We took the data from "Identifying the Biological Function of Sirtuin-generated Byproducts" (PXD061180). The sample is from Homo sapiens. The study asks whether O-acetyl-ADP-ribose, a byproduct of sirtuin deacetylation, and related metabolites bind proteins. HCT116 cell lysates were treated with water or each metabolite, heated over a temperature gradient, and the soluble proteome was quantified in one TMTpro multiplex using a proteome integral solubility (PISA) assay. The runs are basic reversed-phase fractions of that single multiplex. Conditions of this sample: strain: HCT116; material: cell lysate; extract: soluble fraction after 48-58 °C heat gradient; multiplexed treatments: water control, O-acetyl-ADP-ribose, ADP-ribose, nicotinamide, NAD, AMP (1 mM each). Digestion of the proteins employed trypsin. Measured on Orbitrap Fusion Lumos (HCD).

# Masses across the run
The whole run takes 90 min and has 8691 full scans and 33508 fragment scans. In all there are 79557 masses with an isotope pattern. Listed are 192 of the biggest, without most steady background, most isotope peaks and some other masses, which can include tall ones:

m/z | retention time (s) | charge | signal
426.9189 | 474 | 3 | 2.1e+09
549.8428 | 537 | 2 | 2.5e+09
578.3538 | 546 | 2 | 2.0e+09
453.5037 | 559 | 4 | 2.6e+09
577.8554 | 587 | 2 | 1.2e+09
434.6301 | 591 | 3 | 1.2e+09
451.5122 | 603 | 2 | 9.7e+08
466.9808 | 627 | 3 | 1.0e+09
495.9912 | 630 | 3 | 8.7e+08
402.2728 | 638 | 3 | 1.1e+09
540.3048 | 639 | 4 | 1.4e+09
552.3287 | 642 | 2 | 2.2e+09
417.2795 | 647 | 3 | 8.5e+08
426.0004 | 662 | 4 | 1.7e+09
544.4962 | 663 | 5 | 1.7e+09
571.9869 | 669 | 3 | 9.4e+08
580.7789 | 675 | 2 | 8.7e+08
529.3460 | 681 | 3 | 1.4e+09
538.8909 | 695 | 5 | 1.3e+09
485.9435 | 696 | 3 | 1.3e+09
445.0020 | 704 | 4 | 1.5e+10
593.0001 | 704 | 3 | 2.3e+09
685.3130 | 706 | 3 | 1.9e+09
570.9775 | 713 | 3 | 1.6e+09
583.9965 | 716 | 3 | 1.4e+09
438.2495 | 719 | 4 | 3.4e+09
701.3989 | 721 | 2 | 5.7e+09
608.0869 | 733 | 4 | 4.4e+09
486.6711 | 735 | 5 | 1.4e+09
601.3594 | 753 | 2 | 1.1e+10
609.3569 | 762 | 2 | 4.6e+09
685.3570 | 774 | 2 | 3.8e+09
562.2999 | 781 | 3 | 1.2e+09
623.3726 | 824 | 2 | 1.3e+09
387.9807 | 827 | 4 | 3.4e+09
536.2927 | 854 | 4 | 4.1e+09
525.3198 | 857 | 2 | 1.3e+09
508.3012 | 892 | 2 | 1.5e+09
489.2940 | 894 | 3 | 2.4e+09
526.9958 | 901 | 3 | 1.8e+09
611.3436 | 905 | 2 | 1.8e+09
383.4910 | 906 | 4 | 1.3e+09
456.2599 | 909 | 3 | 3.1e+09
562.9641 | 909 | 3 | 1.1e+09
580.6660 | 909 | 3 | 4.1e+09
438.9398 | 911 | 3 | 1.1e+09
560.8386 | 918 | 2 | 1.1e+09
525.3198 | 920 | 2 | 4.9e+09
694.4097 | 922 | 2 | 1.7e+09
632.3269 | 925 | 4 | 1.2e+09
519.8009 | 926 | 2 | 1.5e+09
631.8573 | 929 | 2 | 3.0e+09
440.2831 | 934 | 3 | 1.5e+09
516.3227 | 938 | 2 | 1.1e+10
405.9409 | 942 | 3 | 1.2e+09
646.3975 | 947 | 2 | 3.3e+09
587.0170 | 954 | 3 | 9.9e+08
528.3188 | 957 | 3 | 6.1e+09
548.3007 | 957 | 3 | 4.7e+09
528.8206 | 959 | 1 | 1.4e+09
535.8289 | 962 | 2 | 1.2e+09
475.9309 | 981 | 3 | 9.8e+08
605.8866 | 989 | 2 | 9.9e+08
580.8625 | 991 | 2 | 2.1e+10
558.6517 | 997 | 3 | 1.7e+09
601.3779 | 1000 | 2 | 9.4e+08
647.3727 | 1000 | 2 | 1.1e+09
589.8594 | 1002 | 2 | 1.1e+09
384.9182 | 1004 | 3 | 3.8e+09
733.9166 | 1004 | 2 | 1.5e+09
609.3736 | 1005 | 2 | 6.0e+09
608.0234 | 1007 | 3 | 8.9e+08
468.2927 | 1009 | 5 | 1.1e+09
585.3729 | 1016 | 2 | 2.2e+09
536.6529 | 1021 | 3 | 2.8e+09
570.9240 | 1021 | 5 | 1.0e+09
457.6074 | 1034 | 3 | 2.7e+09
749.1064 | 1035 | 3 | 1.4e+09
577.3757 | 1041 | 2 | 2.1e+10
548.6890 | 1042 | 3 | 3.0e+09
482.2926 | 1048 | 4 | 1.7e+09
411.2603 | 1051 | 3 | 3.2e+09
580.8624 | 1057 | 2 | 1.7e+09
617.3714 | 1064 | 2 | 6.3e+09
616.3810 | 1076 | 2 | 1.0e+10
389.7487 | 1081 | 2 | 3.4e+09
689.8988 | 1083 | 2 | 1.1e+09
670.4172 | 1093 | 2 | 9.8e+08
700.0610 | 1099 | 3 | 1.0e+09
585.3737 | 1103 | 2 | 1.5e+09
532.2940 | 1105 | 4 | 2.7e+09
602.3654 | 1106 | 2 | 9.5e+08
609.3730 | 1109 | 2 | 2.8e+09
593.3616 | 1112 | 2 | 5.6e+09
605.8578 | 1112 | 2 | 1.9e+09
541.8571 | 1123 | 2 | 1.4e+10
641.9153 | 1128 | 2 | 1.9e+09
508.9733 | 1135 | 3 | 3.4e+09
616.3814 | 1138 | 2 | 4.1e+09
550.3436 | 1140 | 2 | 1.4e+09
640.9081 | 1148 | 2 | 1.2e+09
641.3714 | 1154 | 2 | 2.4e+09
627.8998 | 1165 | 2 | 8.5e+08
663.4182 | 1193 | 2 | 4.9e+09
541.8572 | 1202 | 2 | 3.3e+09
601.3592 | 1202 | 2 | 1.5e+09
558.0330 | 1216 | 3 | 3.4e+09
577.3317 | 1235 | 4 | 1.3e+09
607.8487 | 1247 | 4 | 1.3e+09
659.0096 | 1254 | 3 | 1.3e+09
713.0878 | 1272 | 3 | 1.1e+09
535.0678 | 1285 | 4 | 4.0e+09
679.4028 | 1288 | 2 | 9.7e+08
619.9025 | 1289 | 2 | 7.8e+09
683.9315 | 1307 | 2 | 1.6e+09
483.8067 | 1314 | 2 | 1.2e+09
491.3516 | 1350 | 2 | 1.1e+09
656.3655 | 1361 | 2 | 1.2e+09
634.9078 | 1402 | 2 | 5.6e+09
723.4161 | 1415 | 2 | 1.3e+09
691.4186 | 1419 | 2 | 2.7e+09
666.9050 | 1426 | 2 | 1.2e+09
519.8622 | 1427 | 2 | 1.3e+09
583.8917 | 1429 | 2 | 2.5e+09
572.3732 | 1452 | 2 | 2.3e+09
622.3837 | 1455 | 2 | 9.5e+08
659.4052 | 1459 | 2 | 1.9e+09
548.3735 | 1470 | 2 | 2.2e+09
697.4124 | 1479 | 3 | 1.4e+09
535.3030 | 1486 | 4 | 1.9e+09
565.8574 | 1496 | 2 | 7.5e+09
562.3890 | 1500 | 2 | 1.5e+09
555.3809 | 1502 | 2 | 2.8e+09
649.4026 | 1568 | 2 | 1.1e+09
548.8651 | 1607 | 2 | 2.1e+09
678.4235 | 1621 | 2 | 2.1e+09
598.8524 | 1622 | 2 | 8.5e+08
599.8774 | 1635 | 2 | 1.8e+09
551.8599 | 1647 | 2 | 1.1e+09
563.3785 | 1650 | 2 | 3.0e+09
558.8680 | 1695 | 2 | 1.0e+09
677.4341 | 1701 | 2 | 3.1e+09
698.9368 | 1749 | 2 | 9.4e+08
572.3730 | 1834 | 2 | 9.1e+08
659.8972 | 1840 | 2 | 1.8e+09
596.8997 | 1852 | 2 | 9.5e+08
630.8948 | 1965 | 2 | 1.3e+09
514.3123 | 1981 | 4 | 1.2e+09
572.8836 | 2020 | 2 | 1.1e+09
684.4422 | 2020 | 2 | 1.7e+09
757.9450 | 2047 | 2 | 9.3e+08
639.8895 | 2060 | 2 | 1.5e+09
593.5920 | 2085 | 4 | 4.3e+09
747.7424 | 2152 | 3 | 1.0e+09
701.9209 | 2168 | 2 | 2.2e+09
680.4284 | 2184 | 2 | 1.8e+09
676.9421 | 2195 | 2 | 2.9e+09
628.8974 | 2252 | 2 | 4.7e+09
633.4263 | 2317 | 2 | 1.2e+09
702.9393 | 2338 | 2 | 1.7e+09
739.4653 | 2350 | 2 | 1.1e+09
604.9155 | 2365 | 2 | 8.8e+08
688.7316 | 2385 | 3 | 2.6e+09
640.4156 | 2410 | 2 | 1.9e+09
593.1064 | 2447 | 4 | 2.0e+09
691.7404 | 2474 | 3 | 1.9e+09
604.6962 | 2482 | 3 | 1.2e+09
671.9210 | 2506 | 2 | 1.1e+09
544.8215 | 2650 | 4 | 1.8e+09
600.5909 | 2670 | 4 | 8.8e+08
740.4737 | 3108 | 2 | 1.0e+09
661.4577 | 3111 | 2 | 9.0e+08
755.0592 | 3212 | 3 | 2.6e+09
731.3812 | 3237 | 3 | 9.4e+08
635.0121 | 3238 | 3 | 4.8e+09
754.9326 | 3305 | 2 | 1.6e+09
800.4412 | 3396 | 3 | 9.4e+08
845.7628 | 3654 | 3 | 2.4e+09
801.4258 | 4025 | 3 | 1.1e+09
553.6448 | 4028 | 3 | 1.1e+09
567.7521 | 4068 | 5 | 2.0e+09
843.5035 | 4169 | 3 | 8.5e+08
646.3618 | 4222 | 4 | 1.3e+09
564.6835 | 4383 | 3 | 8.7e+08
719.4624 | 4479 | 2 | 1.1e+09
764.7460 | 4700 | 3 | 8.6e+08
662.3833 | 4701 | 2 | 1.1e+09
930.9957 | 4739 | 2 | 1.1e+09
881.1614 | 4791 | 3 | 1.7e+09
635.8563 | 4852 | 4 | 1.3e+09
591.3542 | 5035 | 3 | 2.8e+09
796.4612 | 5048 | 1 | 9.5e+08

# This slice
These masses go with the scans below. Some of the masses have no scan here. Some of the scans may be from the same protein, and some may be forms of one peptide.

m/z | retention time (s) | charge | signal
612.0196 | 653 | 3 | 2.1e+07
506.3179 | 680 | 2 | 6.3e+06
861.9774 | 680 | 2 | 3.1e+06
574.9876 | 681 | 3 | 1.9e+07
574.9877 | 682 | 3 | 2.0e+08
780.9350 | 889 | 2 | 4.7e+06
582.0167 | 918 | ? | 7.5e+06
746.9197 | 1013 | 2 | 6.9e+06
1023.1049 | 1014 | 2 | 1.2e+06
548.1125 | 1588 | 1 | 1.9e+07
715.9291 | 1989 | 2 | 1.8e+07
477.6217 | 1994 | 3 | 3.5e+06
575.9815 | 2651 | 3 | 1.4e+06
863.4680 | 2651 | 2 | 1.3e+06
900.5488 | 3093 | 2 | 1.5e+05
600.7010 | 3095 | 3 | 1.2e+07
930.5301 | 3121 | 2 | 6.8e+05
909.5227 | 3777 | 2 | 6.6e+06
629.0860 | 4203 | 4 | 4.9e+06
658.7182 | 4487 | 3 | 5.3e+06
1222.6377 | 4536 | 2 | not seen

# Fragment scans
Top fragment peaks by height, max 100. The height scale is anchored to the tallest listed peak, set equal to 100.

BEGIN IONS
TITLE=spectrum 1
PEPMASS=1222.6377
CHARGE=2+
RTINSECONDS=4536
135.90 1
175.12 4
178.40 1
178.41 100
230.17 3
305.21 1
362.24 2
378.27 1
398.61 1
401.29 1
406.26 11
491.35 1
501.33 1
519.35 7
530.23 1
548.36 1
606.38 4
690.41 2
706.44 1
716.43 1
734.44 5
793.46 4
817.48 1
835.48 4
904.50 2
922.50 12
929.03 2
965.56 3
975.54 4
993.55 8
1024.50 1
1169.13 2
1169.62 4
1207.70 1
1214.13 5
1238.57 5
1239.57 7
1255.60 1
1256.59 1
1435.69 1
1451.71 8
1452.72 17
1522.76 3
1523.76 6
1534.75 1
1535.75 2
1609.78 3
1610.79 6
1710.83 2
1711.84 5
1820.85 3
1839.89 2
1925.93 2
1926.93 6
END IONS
Likeliest peptide: (+304.21)-TISQTSAPVW(+31.99)DESASFLIR [fairly confident, 85%]
Ions assigned: 406.26: b1+, 1451.71: y12+, 993.55: b7+, 519.35: b2+, 1239.57: y10-NH3+ 13C, 1610.79: y14+ 13C, 1238.57: y10-NH3+, 1214.13: p-NH3++, 734.44: b4+, 793.46: y7+, 975.54: b7-H2O+, 175.12: y1+, 606.38: b3+, 835.48: b5+, 1609.78: y14+, 965.56: a7+, 904.50: b6-H2O+, 1710.83: y15+, 1925.93: y17+, 491.35: a2+, 305.21: tag ion, 1256.59: y10+ 13C, 1255.60: y10+, 530.23: internal PVW(+31.99)D, 716.43: b4-H2O+, 378.27: a1+, 548.36: y4+, 401.29: y3+, 706.44: a4+, 817.48: b5-H2O+, 501.33: b2-H2O+

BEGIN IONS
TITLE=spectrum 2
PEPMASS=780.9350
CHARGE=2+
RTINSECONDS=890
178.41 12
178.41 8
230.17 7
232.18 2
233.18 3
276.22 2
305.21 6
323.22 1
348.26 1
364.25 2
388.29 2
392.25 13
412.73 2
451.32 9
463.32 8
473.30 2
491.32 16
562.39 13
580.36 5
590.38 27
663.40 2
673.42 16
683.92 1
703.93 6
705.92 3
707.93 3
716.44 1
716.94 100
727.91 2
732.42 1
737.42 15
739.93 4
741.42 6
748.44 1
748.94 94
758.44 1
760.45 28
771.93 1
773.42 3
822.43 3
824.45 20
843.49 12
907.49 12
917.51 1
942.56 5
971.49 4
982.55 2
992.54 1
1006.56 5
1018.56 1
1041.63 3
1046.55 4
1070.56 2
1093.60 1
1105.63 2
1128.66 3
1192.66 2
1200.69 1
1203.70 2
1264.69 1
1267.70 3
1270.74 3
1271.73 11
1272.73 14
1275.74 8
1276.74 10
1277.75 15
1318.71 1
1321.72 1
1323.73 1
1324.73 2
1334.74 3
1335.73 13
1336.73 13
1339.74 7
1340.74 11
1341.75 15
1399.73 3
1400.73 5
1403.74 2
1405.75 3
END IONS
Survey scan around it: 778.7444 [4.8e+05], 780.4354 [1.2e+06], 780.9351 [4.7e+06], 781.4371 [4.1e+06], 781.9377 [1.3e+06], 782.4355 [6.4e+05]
Likeliest peptide: (+304.21)-SVVM(+15.99)PM(+15.99)EK(+304.21) [confident, 99%]
Ions assigned: 748.94: p-CH4SO++, 760.45: y4-CH4SO+, 590.38: b3+, 824.45: y4+, 491.32: b2+, 673.42: b4-CH4SO+, 737.42: b4+, 562.39: a3+, 392.25: b1+, 907.49: y5-CH4SO+, 451.32: y1+, 463.32: a2+, 305.21: tag ion, 1006.56: y6-CH4SO+, 580.36: y2+, 1046.55: b7-CH4SO+, 971.49: y5+, 473.30: b2-H2O+, 412.73: y4++, 1105.63: y7-CH4SO+, 663.40: y3-CH4SO+, 364.25: a1+, 1070.56: y6+, 917.51: b6-CH4SO+, 771.93: p-H2O++

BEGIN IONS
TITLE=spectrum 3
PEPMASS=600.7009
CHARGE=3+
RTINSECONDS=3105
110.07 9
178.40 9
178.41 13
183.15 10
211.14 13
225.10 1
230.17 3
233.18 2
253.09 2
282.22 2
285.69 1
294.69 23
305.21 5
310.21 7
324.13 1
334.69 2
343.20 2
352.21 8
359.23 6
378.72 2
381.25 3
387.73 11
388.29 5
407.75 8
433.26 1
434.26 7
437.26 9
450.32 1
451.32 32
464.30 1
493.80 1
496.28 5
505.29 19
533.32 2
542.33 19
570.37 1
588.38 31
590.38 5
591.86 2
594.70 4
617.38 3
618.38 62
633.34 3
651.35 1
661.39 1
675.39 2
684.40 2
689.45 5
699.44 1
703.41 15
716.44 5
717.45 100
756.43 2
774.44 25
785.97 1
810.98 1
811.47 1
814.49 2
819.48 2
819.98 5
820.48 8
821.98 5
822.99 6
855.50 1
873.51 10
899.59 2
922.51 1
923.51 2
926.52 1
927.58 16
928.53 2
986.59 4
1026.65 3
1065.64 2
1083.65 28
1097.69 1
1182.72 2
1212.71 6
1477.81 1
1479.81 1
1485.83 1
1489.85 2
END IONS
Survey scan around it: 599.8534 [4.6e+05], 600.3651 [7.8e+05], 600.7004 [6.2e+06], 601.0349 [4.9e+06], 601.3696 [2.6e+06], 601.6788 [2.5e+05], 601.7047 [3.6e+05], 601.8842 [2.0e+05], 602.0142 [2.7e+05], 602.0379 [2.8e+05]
Likeliest peptide: (+304.21)-EALVPLVADHK(+304.21) [confident, 99%]
Ions assigned: 717.45: b4+, 618.38: b3+, 451.32: y1+, 588.38: y2+, 1083.65: y7+, 774.44: y4+, 294.69: y2++, 542.33: y7++, 505.29: b2+, 927.58: b6+, 703.41: y3+, 211.14: internal PL, 387.73: y4++, 183.15: internal PL-CO, 873.51: y5+, 437.26: y5++, 110.07: immonium H, 352.21: y3++, 310.21: internal LVP, 434.26: b1+, 1212.71: b9+, 590.38: a3+, 496.28: internal PLVAD, 305.21: tag ion, 689.45: a4+, 986.59: y6+, 594.70: p-H2O+++, 1026.65: b7+, 633.34: internal PLVADH, 381.25: internal ALVP, 1065.64: y7-H2O+, 814.49: b5+, 533.32: y7-H2O++, 378.72: y4-H2O++, 756.43: y4-H2O+, 253.09: internal DH, 591.86: y8++, 899.59: a6+, 343.20: y3-H2O++, 1182.72: y8+, 675.39: b10++, 225.10: internal DH-CO, 570.37: y2-H2O+, 699.44: b4-H2O+, 493.80: y6++, 1097.69: b8+, 324.13: internal ADH, 855.50: y5-H2O+

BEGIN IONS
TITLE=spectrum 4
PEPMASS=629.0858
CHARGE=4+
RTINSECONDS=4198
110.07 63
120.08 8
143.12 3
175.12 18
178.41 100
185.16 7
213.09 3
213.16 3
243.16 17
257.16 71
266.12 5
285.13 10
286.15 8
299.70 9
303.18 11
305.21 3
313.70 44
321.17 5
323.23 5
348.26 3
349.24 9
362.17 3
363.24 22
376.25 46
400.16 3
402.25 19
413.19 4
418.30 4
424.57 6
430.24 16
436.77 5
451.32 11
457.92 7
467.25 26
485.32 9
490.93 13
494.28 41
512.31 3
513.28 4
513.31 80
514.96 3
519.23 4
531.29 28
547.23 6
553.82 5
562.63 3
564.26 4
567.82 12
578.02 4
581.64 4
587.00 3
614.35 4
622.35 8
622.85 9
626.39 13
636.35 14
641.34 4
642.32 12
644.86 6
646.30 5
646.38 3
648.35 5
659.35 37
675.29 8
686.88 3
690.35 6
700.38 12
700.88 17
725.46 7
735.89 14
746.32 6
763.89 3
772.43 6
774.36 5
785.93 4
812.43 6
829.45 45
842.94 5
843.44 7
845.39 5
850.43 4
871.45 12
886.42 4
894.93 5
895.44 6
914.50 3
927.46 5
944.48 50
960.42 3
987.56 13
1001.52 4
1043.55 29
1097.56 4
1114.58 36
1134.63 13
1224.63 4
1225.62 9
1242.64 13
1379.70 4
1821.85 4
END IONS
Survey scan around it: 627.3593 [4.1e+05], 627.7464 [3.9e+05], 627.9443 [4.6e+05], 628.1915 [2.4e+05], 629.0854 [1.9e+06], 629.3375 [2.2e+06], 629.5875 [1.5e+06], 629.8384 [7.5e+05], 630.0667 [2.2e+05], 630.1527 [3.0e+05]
Likeliest peptide: (+304.21)-AHLVFDFHQAVDGLQEVQR [confident, 99%]
Ions assigned: 513.31: b2+, 257.16: b2++, 110.07: immonium H, 944.48: y8+, 376.25: b1+, 829.45: y7+, 313.70: b3++, 494.28: b6++, 659.35: y5+, 1114.58: y10+, 1043.55: y9+, 531.29: y4+, 467.25: b9+++, 363.24: b4++, 402.25: y3+, 175.12: y1+, 700.88: b9++ 13C, 735.89: b10++, 636.35: b8++, 1242.64: y11+, 1134.63: b7+, 490.93: b10+++, 626.39: b3+, 987.56: b6+, 871.45: b13++, 700.38: b9++, 642.32: y5-NH3+, 567.82: b7++, 303.18: y2+, 285.13: internal FH, 485.32: a2+, 1225.62: y11-NH3+, 286.15: y2-NH3+, 120.08: immonium F, 185.16: internal LV-CO, 725.46: b4+, 843.44: b12++ 13C, 895.44: y15++ 13C, 690.35: y12++, 547.23: internal FDFH, 424.57: b8+++, 772.43: y6+, 812.43: y7-NH3+, 436.77: b5++, 321.17: y5-H2O++, 266.12: internal HQ, 927.46: y8-NH3+, 894.93: y15++, 842.94: b12++, 1224.63: y11-H2O+, 413.19: internal FHQ, 641.34: y5-H2O+, 1097.56: y10-NH3+, 513.28: y4-H2O+, 1379.70: y12+, 886.42: y15-NH3++, 400.16: internal DFH, 305.21: tag ion, 348.26: a1+, 763.89: y13++, 213.16: internal LV, 362.17: internal VFD

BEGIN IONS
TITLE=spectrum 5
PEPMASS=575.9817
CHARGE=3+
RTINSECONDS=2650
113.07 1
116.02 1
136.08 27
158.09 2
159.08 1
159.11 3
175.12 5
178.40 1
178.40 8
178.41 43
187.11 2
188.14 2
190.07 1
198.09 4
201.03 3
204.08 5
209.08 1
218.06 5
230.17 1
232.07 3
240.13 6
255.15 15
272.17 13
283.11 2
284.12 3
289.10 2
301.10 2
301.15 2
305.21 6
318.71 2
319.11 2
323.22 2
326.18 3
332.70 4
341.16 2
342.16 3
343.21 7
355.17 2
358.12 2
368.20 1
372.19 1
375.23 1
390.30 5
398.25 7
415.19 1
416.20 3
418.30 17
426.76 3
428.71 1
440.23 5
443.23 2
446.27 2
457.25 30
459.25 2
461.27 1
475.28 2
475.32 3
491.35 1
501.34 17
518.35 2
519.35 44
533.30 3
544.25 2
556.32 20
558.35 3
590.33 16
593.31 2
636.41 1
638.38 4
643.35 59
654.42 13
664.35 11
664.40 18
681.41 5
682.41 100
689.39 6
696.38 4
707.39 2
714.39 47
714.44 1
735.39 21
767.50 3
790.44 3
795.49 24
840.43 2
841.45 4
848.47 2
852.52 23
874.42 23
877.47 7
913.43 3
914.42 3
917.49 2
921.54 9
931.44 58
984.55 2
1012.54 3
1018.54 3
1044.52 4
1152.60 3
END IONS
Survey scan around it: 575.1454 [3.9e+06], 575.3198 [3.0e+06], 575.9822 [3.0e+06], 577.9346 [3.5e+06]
Likeliest peptide: (+304.21)-LTYLGC(+57.02)ASVNAPR [confident, 99%]
Ions assigned: 682.41: b3+, 643.35: y6+, 931.44: y9+, 714.39: y7+, 519.35: b2+, 457.25: y4+, 136.08: immonium Y, 795.49: b4+, 852.52: b5+, 874.42: y8+, 556.32: y5+, 664.40: b3-H2O+, 418.30: b1+, 501.34: b2-H2O+, 255.15: y2-NH3+, 272.17: y2+, 654.42: a3+, 343.21: y3+, 305.21: tag ion, 175.12: y1+, 204.08: internal C(+57.02)A-CO, 440.23: y4-NH3+, 218.06: internal GC(+57.02), 390.30: a1+, 1044.52: y10+, 696.38: y7-H2O+, 913.43: y9-H2O+, 767.50: a4+, 159.11: internal SV-CO, 1012.54: b6+, 914.42: y9-NH3+, 1152.60: b8-H2O+, 326.18: y3-NH3+, 232.07: internal C(+57.02)A, 301.10: internal C(+57.02)AS-H2O, 289.10: internal GC(+57.02)A, 301.15: internal SVN, 984.55: a6+, 158.09: y1-NH3+, 319.11: internal C(+57.02)AS, 187.11: internal SV, 159.08: internal AS, 491.35: a2+, 372.19: internal ASVN, 428.71: y8-H2O++, 190.07: internal GC(+57.02)-CO

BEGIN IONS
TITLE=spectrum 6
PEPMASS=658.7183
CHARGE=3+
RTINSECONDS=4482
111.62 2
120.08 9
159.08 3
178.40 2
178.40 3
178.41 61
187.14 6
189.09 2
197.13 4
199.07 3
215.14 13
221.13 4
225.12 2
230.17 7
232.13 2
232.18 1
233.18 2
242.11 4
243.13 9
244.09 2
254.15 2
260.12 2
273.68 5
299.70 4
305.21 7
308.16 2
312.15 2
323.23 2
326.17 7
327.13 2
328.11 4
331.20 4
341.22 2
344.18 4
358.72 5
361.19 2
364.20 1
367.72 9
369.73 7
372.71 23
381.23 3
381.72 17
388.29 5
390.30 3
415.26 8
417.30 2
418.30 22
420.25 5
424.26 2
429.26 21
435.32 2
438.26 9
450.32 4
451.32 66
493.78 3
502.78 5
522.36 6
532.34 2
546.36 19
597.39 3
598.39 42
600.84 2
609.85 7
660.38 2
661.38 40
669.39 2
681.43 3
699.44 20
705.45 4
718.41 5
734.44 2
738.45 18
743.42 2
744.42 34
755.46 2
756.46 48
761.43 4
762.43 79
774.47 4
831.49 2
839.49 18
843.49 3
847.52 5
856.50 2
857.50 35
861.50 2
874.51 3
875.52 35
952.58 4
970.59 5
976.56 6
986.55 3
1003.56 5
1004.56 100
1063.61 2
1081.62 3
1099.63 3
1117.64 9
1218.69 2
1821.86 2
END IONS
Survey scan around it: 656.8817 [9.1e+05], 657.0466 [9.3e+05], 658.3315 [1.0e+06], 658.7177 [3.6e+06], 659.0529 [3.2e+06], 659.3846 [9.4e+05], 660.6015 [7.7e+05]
Likeliest peptide: (+304.21)-IQDTIEITGTFK(+304.21) [confident, 99%]
Ions assigned: 1004.56: b6+, 762.43: b4+, 451.32: y1+, 756.46: y4+, 598.39: y2+, 661.38: b3+, 857.50: y5+, 875.52: b5+, 744.42: b4-H2O+, 418.30: b1+, 429.26: y5++, 699.44: y3+, 546.36: b2+, 839.49: y5-H2O+, 738.45: y4-H2O+, 215.14: internal TI, 1117.64: b7+, 243.13: internal IE, 120.08: immonium F, 369.73: y4-H2O++, 305.21: tag ion, 326.17: internal TIE-H2O, 187.14: internal TI-CO, 976.56: a6+, 970.59: y6+, 420.25: y5-H2O++, 847.52: a5+, 952.58: y6-H2O+, 197.13: internal TI-H2O, 242.11: internal TGT-H2O, 344.18: internal TIE, 299.70: y2++, 390.30: a1+, 1099.63: y7+, 1081.62: y7-H2O+, 681.43: y3-H2O+, 159.08: internal TG, 986.55: b6-H2O+, 734.44: a4+, 225.12: internal IE-H2O, 260.12: internal TGT, 341.22: y3-H2O++, 1218.69: b8+, 244.09: internal QD

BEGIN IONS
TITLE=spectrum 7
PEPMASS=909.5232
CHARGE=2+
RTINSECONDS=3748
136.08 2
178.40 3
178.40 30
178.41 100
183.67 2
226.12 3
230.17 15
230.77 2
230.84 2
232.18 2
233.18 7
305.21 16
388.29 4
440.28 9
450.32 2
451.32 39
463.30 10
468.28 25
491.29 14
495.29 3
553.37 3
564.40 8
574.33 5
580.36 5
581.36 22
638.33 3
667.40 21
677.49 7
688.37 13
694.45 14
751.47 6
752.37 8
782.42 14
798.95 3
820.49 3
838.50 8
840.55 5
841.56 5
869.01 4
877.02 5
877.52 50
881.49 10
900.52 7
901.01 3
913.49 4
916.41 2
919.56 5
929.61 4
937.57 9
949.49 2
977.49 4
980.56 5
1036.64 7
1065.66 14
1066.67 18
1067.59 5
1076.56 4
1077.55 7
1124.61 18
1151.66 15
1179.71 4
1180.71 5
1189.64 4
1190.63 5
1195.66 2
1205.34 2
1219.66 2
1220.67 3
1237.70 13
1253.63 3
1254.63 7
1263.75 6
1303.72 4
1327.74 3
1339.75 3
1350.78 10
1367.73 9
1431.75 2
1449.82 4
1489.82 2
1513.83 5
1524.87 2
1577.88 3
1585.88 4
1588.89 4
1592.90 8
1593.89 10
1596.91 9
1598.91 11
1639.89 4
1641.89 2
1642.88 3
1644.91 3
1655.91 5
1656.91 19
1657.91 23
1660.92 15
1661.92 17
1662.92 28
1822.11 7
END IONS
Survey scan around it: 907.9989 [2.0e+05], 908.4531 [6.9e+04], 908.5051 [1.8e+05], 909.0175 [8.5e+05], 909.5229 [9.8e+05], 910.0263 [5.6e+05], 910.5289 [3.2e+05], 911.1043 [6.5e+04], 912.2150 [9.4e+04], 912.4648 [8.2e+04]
Likeliest peptide: (+304.21)-YILGSVVDSEK(+304.21) [fairly confident, 90%]
Ions assigned: 451.32: y1+, 468.28: b1+, 581.36: b2+, 667.40: y3+, 1124.61: y8+, 305.21: tag ion, 1151.66: b8+, 694.45: b3+, 782.42: y4+, 1237.70: y9+, 881.49: y5+, 1350.78: y10+, 1367.73: b10+, 440.28: a1+, 937.57: b6+, 838.50: b5+, 900.52: p-H2O++, 1036.64: b7+, 751.47: b4+, 919.56: b6-H2O+, 980.56: y6+, 1067.59: y7+, 580.36: y2+, 901.01: p-NH3++, 553.37: a2+, 820.49: b5-H2O+, 1339.75: a10+, 136.08: immonium Y

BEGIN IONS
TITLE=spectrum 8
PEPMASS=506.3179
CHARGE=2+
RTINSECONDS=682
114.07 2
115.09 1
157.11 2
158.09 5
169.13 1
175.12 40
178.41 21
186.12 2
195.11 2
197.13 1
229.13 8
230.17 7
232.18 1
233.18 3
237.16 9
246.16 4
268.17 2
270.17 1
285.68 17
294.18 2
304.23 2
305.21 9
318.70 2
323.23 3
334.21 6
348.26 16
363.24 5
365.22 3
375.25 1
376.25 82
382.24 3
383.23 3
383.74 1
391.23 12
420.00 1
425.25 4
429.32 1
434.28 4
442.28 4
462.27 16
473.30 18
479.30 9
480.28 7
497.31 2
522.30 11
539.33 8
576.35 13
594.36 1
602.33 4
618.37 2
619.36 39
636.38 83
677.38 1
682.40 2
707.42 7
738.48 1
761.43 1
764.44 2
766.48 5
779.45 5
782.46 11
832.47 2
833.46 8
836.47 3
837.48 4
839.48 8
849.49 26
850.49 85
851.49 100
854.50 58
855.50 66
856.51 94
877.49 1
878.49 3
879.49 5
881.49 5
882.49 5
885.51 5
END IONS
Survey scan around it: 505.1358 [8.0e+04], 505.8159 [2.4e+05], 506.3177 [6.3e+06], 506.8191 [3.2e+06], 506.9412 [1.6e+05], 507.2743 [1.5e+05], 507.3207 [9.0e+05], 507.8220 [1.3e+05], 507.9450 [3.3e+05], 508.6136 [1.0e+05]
Likeliest peptide: (+304.21)-APPPVAR [fairly confident, 95%]
Ions assigned: 636.38: y6+, 376.25: b1+, 175.12: y1+, 619.36: y6-NH3+, 473.30: b2+, 348.26: a1+, 462.27: internal PPPVA, 391.23: internal PPPV, 522.30: y5-NH3+, 305.21: tag ion, 539.33: y5+, 229.13: y2-NH3+, 766.48: b5+, 158.09: y1-NH3+, 442.28: y4+, 425.25: y4-NH3+, 246.16: y2+, 365.22: internal PPVA, 294.18: internal PPV, 497.31: p-H2O++, 268.17: internal PVA, 318.70: y6++, 157.11: y1-H2O+, 270.17: y5++, 738.48: a5+

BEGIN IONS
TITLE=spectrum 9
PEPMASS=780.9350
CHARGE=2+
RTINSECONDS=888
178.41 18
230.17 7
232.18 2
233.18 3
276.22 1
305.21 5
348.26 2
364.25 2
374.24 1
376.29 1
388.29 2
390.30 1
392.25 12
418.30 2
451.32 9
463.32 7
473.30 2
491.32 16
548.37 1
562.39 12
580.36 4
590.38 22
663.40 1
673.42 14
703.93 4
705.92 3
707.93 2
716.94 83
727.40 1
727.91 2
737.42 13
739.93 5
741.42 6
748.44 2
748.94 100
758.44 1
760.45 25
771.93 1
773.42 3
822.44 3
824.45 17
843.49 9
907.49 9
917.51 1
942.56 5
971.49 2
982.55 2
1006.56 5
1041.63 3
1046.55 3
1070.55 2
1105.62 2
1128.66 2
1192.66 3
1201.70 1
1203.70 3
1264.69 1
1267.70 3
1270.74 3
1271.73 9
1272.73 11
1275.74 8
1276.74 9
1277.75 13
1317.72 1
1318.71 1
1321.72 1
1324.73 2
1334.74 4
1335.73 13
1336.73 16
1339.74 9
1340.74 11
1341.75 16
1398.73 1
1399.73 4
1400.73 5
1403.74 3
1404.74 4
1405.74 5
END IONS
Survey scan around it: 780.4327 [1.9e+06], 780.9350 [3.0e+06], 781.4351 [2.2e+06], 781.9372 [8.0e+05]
The same precursor as scan 2 and at about the same time. Shared peaks include scan 2's b2+, b3+, b4+, y1+, y2+, y4+, y5+ and y6+.
Likeliest peptide: (+304.21)-SVVM(+15.99)PM(+15.99)EK(+304.21) [confident, 99%]
Ions assigned: 748.94: p-CH4SO++, 760.45: y4-CH4SO+, 590.38: b3+, 824.45: y4+, 491.32: b2+, 673.42: b4-CH4SO+, 737.42: b4+, 562.39: a3+, 392.25: b1+, 907.49: y5-CH4SO+, 451.32: y1+, 463.32: a2+, 1006.56: y6-CH4SO+, 305.21: tag ion, 580.36: y2+, 1046.55: b7-CH4SO+, 1105.62: y7-CH4SO+, 473.30: b2-H2O+, 364.25: a1+, 971.49: y5+, 1070.55: y6+, 917.51: b6-CH4SO+, 663.40: y3-CH4SO+, 771.93: p-H2O++, 727.40: y3+

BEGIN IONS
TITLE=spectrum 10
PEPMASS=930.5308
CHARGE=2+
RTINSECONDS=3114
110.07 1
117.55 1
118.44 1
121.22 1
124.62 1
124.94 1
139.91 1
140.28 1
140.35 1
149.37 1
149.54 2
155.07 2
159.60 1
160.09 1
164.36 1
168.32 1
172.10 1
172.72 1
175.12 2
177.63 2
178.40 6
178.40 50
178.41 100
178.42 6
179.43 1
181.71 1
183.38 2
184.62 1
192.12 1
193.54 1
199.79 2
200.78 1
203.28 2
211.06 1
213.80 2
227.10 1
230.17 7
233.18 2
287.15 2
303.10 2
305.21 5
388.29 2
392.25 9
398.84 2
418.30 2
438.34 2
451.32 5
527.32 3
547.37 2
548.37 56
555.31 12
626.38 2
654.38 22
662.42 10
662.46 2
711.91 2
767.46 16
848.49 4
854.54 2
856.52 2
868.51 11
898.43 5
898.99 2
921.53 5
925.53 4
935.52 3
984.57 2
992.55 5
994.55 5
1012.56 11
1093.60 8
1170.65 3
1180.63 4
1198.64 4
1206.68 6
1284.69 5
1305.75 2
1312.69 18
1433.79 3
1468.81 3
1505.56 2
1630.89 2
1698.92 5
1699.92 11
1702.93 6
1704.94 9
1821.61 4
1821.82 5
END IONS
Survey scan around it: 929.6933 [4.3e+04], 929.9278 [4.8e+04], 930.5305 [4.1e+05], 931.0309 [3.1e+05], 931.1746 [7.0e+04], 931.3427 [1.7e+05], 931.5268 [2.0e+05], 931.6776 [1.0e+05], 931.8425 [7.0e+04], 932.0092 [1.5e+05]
Likeliest peptide: (+304.21)-SYVITGSWNPK(+304.21) [confident, 99%]
Ions assigned: 548.37: y2+, 654.38: b3+, 1312.69: b9+, 767.46: b4+, 555.31: b2+, 868.51: b5+, 1012.56: b7+, 662.42: y3+, 392.25: b1+, 1093.60: y7+, 1206.68: y8+, 992.55: y6+, 305.21: tag ion, 451.32: y1+, 921.53: p-H2O++, 1284.69: a9+, 994.55: b7-H2O+, 848.49: y4+, 925.53: b6+, 1180.63: b8-H2O+, 1198.64: b8+, 1170.65: a8+, 935.52: y5+, 527.32: a2+, 1468.81: y10+, 626.38: a3+, 984.57: a7+, 1305.75: y9+

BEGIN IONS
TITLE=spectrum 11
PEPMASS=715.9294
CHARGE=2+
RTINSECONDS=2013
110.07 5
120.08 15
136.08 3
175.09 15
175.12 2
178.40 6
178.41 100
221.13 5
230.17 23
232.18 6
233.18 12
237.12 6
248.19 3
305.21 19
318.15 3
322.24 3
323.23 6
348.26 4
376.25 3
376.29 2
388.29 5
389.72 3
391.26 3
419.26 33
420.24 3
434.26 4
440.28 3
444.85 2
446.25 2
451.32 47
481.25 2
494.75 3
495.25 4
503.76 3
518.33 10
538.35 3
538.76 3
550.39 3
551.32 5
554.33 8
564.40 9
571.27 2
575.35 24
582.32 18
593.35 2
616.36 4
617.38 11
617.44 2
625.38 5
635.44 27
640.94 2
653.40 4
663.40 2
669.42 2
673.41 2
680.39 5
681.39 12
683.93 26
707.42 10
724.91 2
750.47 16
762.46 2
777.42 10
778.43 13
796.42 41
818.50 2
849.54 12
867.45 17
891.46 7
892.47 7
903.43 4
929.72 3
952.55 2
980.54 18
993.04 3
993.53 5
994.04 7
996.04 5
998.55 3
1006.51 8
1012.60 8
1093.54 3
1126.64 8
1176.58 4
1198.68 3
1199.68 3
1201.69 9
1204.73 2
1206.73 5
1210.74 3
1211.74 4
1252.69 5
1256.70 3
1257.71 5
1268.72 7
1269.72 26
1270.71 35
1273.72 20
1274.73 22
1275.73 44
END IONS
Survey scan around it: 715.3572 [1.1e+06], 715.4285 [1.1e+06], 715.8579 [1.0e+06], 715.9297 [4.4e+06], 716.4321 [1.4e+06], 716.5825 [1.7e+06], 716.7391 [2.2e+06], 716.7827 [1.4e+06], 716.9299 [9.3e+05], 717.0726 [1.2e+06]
Likeliest peptide: (+304.21)-NYVDALK(+304.21) [confident, 99%]
Ions assigned: 451.32: y1+, 796.42: b4+, 419.26: b1+, 635.44: y3+, 305.21: tag ion, 980.54: b6+, 582.32: b2+, 867.45: b5+, 750.47: y4+, 681.39: b3+, 849.54: y5+, 707.42: p-NH3++, 564.40: y2+, 1012.60: y6+, 554.33: a2+, 653.40: a3+, 136.08: immonium Y, 391.26: a1+, 952.55: a6+

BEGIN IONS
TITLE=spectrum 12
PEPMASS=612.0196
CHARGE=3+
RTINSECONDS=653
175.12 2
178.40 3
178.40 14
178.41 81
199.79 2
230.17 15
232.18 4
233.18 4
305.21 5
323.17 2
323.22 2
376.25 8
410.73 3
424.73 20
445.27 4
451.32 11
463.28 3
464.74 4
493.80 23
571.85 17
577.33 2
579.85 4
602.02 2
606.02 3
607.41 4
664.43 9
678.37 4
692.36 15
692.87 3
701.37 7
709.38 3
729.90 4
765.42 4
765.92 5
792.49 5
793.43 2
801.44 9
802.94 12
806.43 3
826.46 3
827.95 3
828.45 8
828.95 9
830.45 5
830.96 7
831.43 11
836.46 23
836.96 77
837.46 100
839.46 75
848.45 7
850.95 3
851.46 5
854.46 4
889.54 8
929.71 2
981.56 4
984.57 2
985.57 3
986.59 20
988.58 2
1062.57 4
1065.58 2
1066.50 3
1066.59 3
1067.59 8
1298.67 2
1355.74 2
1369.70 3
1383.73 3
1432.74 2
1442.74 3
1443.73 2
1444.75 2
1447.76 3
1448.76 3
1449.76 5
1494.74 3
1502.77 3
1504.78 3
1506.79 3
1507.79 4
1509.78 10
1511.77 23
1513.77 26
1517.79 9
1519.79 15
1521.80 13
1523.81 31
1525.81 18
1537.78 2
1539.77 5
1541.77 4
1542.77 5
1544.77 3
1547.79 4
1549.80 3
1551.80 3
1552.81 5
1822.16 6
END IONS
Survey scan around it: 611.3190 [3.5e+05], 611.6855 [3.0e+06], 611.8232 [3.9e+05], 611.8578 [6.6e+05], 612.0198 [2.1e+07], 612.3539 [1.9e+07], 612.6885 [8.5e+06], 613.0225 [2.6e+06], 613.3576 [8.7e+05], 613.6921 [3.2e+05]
Likeliest peptide: (+304.21)-ASNDRPPGAGGVK(+304.21) [confident, 99%]
Ions assigned: 493.80: y8++, 986.59: y8+, 424.73: b5++, 571.85: y9++, 692.36: b4+, 451.32: y1+, 831.43: b5-NH3+, 664.43: y4+, 889.54: y7+, 376.25: b1+, 848.45: b5+, 305.21: tag ion, 792.49: y6+, 729.90: y12++, 445.27: y7++, 607.41: y3+, 464.74: b6-NH3++, 463.28: b2+, 606.02: p-H2O+++, 1383.73: b12+, 1355.74: a12+, 577.33: b3+

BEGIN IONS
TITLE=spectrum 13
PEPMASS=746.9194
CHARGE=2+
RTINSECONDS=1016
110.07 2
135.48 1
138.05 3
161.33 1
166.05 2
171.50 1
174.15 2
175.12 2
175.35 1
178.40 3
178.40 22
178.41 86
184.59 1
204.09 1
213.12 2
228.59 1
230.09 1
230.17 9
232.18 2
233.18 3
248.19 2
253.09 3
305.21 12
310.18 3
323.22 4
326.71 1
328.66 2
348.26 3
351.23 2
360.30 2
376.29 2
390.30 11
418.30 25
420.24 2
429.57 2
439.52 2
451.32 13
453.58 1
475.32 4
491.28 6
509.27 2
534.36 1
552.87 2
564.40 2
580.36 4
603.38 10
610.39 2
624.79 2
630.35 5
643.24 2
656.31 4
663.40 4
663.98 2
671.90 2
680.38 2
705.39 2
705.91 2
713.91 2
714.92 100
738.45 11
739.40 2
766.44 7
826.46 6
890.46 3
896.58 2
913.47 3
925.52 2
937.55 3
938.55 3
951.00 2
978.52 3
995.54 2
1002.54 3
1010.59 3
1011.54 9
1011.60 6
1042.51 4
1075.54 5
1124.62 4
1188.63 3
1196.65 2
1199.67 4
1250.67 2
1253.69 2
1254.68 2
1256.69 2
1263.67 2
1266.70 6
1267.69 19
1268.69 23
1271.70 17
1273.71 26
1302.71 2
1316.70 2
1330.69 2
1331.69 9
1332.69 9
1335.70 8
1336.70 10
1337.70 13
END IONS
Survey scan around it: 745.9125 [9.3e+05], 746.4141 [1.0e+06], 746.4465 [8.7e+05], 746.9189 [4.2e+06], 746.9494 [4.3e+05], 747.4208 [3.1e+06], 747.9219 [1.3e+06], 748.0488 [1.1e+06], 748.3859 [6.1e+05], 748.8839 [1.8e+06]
Likeliest peptide: (+304.21)-LGQYM(+15.99)EK(+304.21) [leaning, 80%]
Ions assigned: 714.92: p-CH4SO++, 418.30: b1+, 451.32: y1+, 305.21: tag ion, 738.45: a4+, 390.30: a1+, 603.38: b3+, 1011.54: y6-CH4SO+, 766.44: b4+, 826.46: y4-CH4SO+, 1075.54: y6+, 663.40: y3-CH4SO+, 1042.51: b6+, 475.32: b2+, 580.36: y2+, 890.46: y4+, 978.52: b6-CH4SO+, 913.47: b5+

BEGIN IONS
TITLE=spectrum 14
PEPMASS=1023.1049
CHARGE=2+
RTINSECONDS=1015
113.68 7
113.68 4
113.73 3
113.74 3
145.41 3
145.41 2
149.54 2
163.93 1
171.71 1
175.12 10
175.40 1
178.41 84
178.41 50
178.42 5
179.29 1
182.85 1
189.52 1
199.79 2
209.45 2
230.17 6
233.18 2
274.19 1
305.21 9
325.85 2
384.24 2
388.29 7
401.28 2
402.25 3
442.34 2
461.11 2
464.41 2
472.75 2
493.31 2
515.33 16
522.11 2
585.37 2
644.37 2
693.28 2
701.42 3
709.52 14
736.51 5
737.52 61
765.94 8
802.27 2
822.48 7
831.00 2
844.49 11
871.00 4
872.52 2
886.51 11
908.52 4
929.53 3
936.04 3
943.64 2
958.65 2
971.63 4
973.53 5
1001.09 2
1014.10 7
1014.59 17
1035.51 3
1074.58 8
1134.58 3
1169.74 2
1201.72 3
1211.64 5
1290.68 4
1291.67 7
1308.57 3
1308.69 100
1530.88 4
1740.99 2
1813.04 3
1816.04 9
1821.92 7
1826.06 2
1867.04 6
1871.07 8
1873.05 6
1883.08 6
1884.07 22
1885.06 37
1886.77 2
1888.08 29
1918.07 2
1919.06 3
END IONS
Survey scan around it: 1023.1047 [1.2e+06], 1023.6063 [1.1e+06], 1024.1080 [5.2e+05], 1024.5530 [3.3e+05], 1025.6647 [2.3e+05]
Likeliest peptide: (+304.21)-K(+304.21)PHTESLELQVR [confident, 99%]
Ions assigned: 1308.69: y11+, 737.52: b1+, 1014.59: p-NH3++, 515.33: y4+, 709.52: a1+, 886.51: b10++, 844.49: y7+, 175.12: y1+, 305.21: tag ion, 765.94: b8++, 1871.07: b11+, 1074.58: y9+, 1014.10: p-H2O++, 822.48: b9++, 1291.67: y11-NH3+, 973.53: y8+, 1211.64: y10+, 1290.68: y11-H2O+, 1530.88: b8+, 971.63: b3+, 936.04: b11++, 701.42: b7++, 1201.72: b5+, 402.25: y3+, 644.37: y5+, 384.24: y3-H2O+, 943.64: a3+, 274.19: y2+

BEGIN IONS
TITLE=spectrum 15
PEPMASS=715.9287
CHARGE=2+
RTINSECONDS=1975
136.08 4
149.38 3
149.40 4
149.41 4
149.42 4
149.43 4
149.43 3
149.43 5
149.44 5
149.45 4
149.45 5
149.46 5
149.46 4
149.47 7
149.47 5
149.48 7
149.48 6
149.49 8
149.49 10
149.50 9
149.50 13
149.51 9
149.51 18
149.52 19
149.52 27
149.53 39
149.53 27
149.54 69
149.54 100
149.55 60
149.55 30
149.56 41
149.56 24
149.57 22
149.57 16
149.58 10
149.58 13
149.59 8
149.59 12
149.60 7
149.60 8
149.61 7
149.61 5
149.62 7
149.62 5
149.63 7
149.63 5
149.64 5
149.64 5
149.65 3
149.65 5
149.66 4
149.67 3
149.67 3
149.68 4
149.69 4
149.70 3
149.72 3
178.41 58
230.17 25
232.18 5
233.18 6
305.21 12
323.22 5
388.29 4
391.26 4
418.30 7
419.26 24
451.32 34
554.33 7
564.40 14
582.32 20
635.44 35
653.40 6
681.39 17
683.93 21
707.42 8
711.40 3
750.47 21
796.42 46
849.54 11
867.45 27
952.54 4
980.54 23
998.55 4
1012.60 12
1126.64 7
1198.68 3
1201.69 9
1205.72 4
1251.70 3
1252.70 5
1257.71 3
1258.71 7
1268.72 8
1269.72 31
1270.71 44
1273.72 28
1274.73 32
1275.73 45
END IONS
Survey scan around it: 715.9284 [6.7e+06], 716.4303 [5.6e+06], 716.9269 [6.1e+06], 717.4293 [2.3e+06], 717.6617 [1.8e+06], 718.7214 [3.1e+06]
The same precursor as scan 11. The peaks in common include scan 11's b5+, b6+, y1+, y2+, y3+, y4+, y5+ and y6+.
Likeliest peptide: (+304.21)-NYVDALK(+304.21) [confident, 99%]
Ions assigned: 796.42: b4+, 635.44: y3+, 451.32: y1+, 867.45: b5+, 419.26: b1+, 980.54: b6+, 750.47: y4+, 582.32: b2+, 681.39: b3+, 564.40: y2+, 305.21: tag ion, 1012.60: y6+, 849.54: y5+, 707.42: p-NH3++, 554.33: a2+, 653.40: a3+, 952.54: a6+, 136.08: immonium Y, 391.26: a1+

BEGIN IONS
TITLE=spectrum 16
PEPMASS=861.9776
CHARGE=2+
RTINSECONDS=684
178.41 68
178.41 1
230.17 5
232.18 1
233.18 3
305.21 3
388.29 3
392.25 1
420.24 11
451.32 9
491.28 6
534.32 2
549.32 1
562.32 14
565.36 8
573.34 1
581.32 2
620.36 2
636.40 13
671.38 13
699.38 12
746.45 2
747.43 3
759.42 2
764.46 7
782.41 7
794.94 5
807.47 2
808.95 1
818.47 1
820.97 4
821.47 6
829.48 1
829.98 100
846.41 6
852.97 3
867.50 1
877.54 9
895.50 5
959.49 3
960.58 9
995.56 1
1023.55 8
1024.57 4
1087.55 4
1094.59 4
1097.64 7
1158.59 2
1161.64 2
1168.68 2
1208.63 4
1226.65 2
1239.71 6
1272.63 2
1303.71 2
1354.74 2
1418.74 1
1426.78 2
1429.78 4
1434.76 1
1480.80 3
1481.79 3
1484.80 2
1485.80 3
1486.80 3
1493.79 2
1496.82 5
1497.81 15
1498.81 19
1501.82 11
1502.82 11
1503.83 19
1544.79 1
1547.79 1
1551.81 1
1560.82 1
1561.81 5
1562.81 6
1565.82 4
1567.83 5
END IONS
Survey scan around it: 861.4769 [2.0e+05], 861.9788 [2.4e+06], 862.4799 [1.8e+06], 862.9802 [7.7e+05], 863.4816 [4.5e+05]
Likeliest peptide: (+304.21)-DAAHM(+15.99)LQANK(+304.21) [confident, 99%]
Ions assigned: 829.98: p-CH4SO++, 562.32: b3+, 671.38: a4+, 636.40: y3+, 699.38: b4+, 420.24: b1+, 877.54: y5+, 960.58: y6-CH4SO+, 451.32: y1+, 565.36: y2+, 1023.55: b7-CH4SO+, 1097.64: y7-CH4SO+, 782.41: b5-CH4SO+, 764.46: y4+, 1239.71: y9-CH4SO+, 491.28: b2+, 846.41: b5+, 895.50: b6-CH4SO+, 1208.63: b9-CH4SO+, 1087.55: b7+, 1094.59: b8-CH4SO+, 1024.57: y6+, 852.97: p-H2O++, 959.49: b6+, 305.21: tag ion, 747.43: y4-NH3+, 1161.64: y7+, 1158.59: b8+, 1168.68: y8-CH4SO+, 581.32: y7++, 1272.63: b9+, 1303.71: y9+, 534.32: a3+, 746.45: y4-H2O+, 549.32: y7-CH4SO++, 392.25: a1+

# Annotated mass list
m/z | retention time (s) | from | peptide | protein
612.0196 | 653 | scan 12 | (+304.21)-ASNDRPPGAGGVK(+304.21) | ADSS1
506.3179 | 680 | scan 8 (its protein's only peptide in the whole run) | (+304.21)-APPPVAR | NHSL3 (rests on one peptide)
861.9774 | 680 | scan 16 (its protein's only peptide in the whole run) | (+304.21)-DAAHM(+15.99)LQANK(+304.21) | SPAG7 (rests on one peptide)
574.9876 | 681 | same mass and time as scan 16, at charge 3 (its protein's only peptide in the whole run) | (+304.21)-DAAHM(+15.99)LQANK(+304.21) | SPAG7 (rests on one peptide)
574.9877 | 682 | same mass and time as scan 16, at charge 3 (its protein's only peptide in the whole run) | (+304.21)-DAAHM(+15.99)LQANK(+304.21) | SPAG7 (rests on one peptide)
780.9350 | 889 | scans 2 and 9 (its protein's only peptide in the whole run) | (+304.21)-SVVM(+15.99)PM(+15.99)EK(+304.21) | RABEP1 (rests on one peptide)
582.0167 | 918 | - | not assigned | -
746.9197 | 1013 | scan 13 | (+304.21)-LGQYM(+15.99)EK(+304.21) (uncertain) | ESYT1, if the peptide is right
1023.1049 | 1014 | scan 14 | (+304.21)-K(+304.21)PHTESLELQVR | ESYT1
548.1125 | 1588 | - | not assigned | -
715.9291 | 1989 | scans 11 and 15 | (+304.21)-NYVDALK(+304.21) | ARHGEF10
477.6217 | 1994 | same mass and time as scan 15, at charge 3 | (+304.21)-NYVDALK(+304.21) | ARHGEF10
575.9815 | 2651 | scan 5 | (+304.21)-LTYLGC(+57.02)ASVNAPR | RABGAP1
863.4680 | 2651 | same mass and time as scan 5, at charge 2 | (+304.21)-LTYLGC(+57.02)ASVNAPR | RABGAP1
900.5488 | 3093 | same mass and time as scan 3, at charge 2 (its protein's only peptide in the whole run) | (+304.21)-EALVPLVADHK(+304.21) | HGFAC (rests on one peptide)
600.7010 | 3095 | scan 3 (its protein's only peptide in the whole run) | (+304.21)-EALVPLVADHK(+304.21) | HGFAC (rests on one peptide)
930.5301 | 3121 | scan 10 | (+304.21)-SYVITGSWNPK(+304.21) | RABGAP1
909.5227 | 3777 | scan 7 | (+304.21)-YILGSVVDSEK(+304.21) | ARHGEF10
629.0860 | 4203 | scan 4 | (+304.21)-AHLVFDFHQAVDGLQEVQR | ADSS1
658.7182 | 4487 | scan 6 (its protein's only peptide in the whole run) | (+304.21)-IQDTIEITGTFK(+304.21) | SLC27A2 (rests on one peptide)
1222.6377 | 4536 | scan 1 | (+304.21)-TISQTSAPVW(+31.99)DESASFLIR | ESYT1

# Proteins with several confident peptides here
- Scans 1 and 14: 2 peptides of Extended synaptotagmin-1 (ESYT1, Q9BSJ8). These scans cover residues 836-866 of its 1104 residues. Scan 13 may belong here too.
- Scans 4 and 12: 2 peptides of Adenylosuccinate synthetase isozyme 1 (ADSS1, Q8N142). These scans cover residues 6-18 and 134-152 of its 457 residues.
- Scans 5 and 10: 2 peptides of Rab GTPase-activating protein 1 (RABGAP1, Q9Y3P9). These scans cover residues 150-162 and 378-388 of its 1069 residues.
- Scans 7, 11 and 15: 2 peptides of Rho guanine nucleotide exchange factor 10 (ARHGEF10, O15013). These scans cover residues 424-441 of its 1369 residues.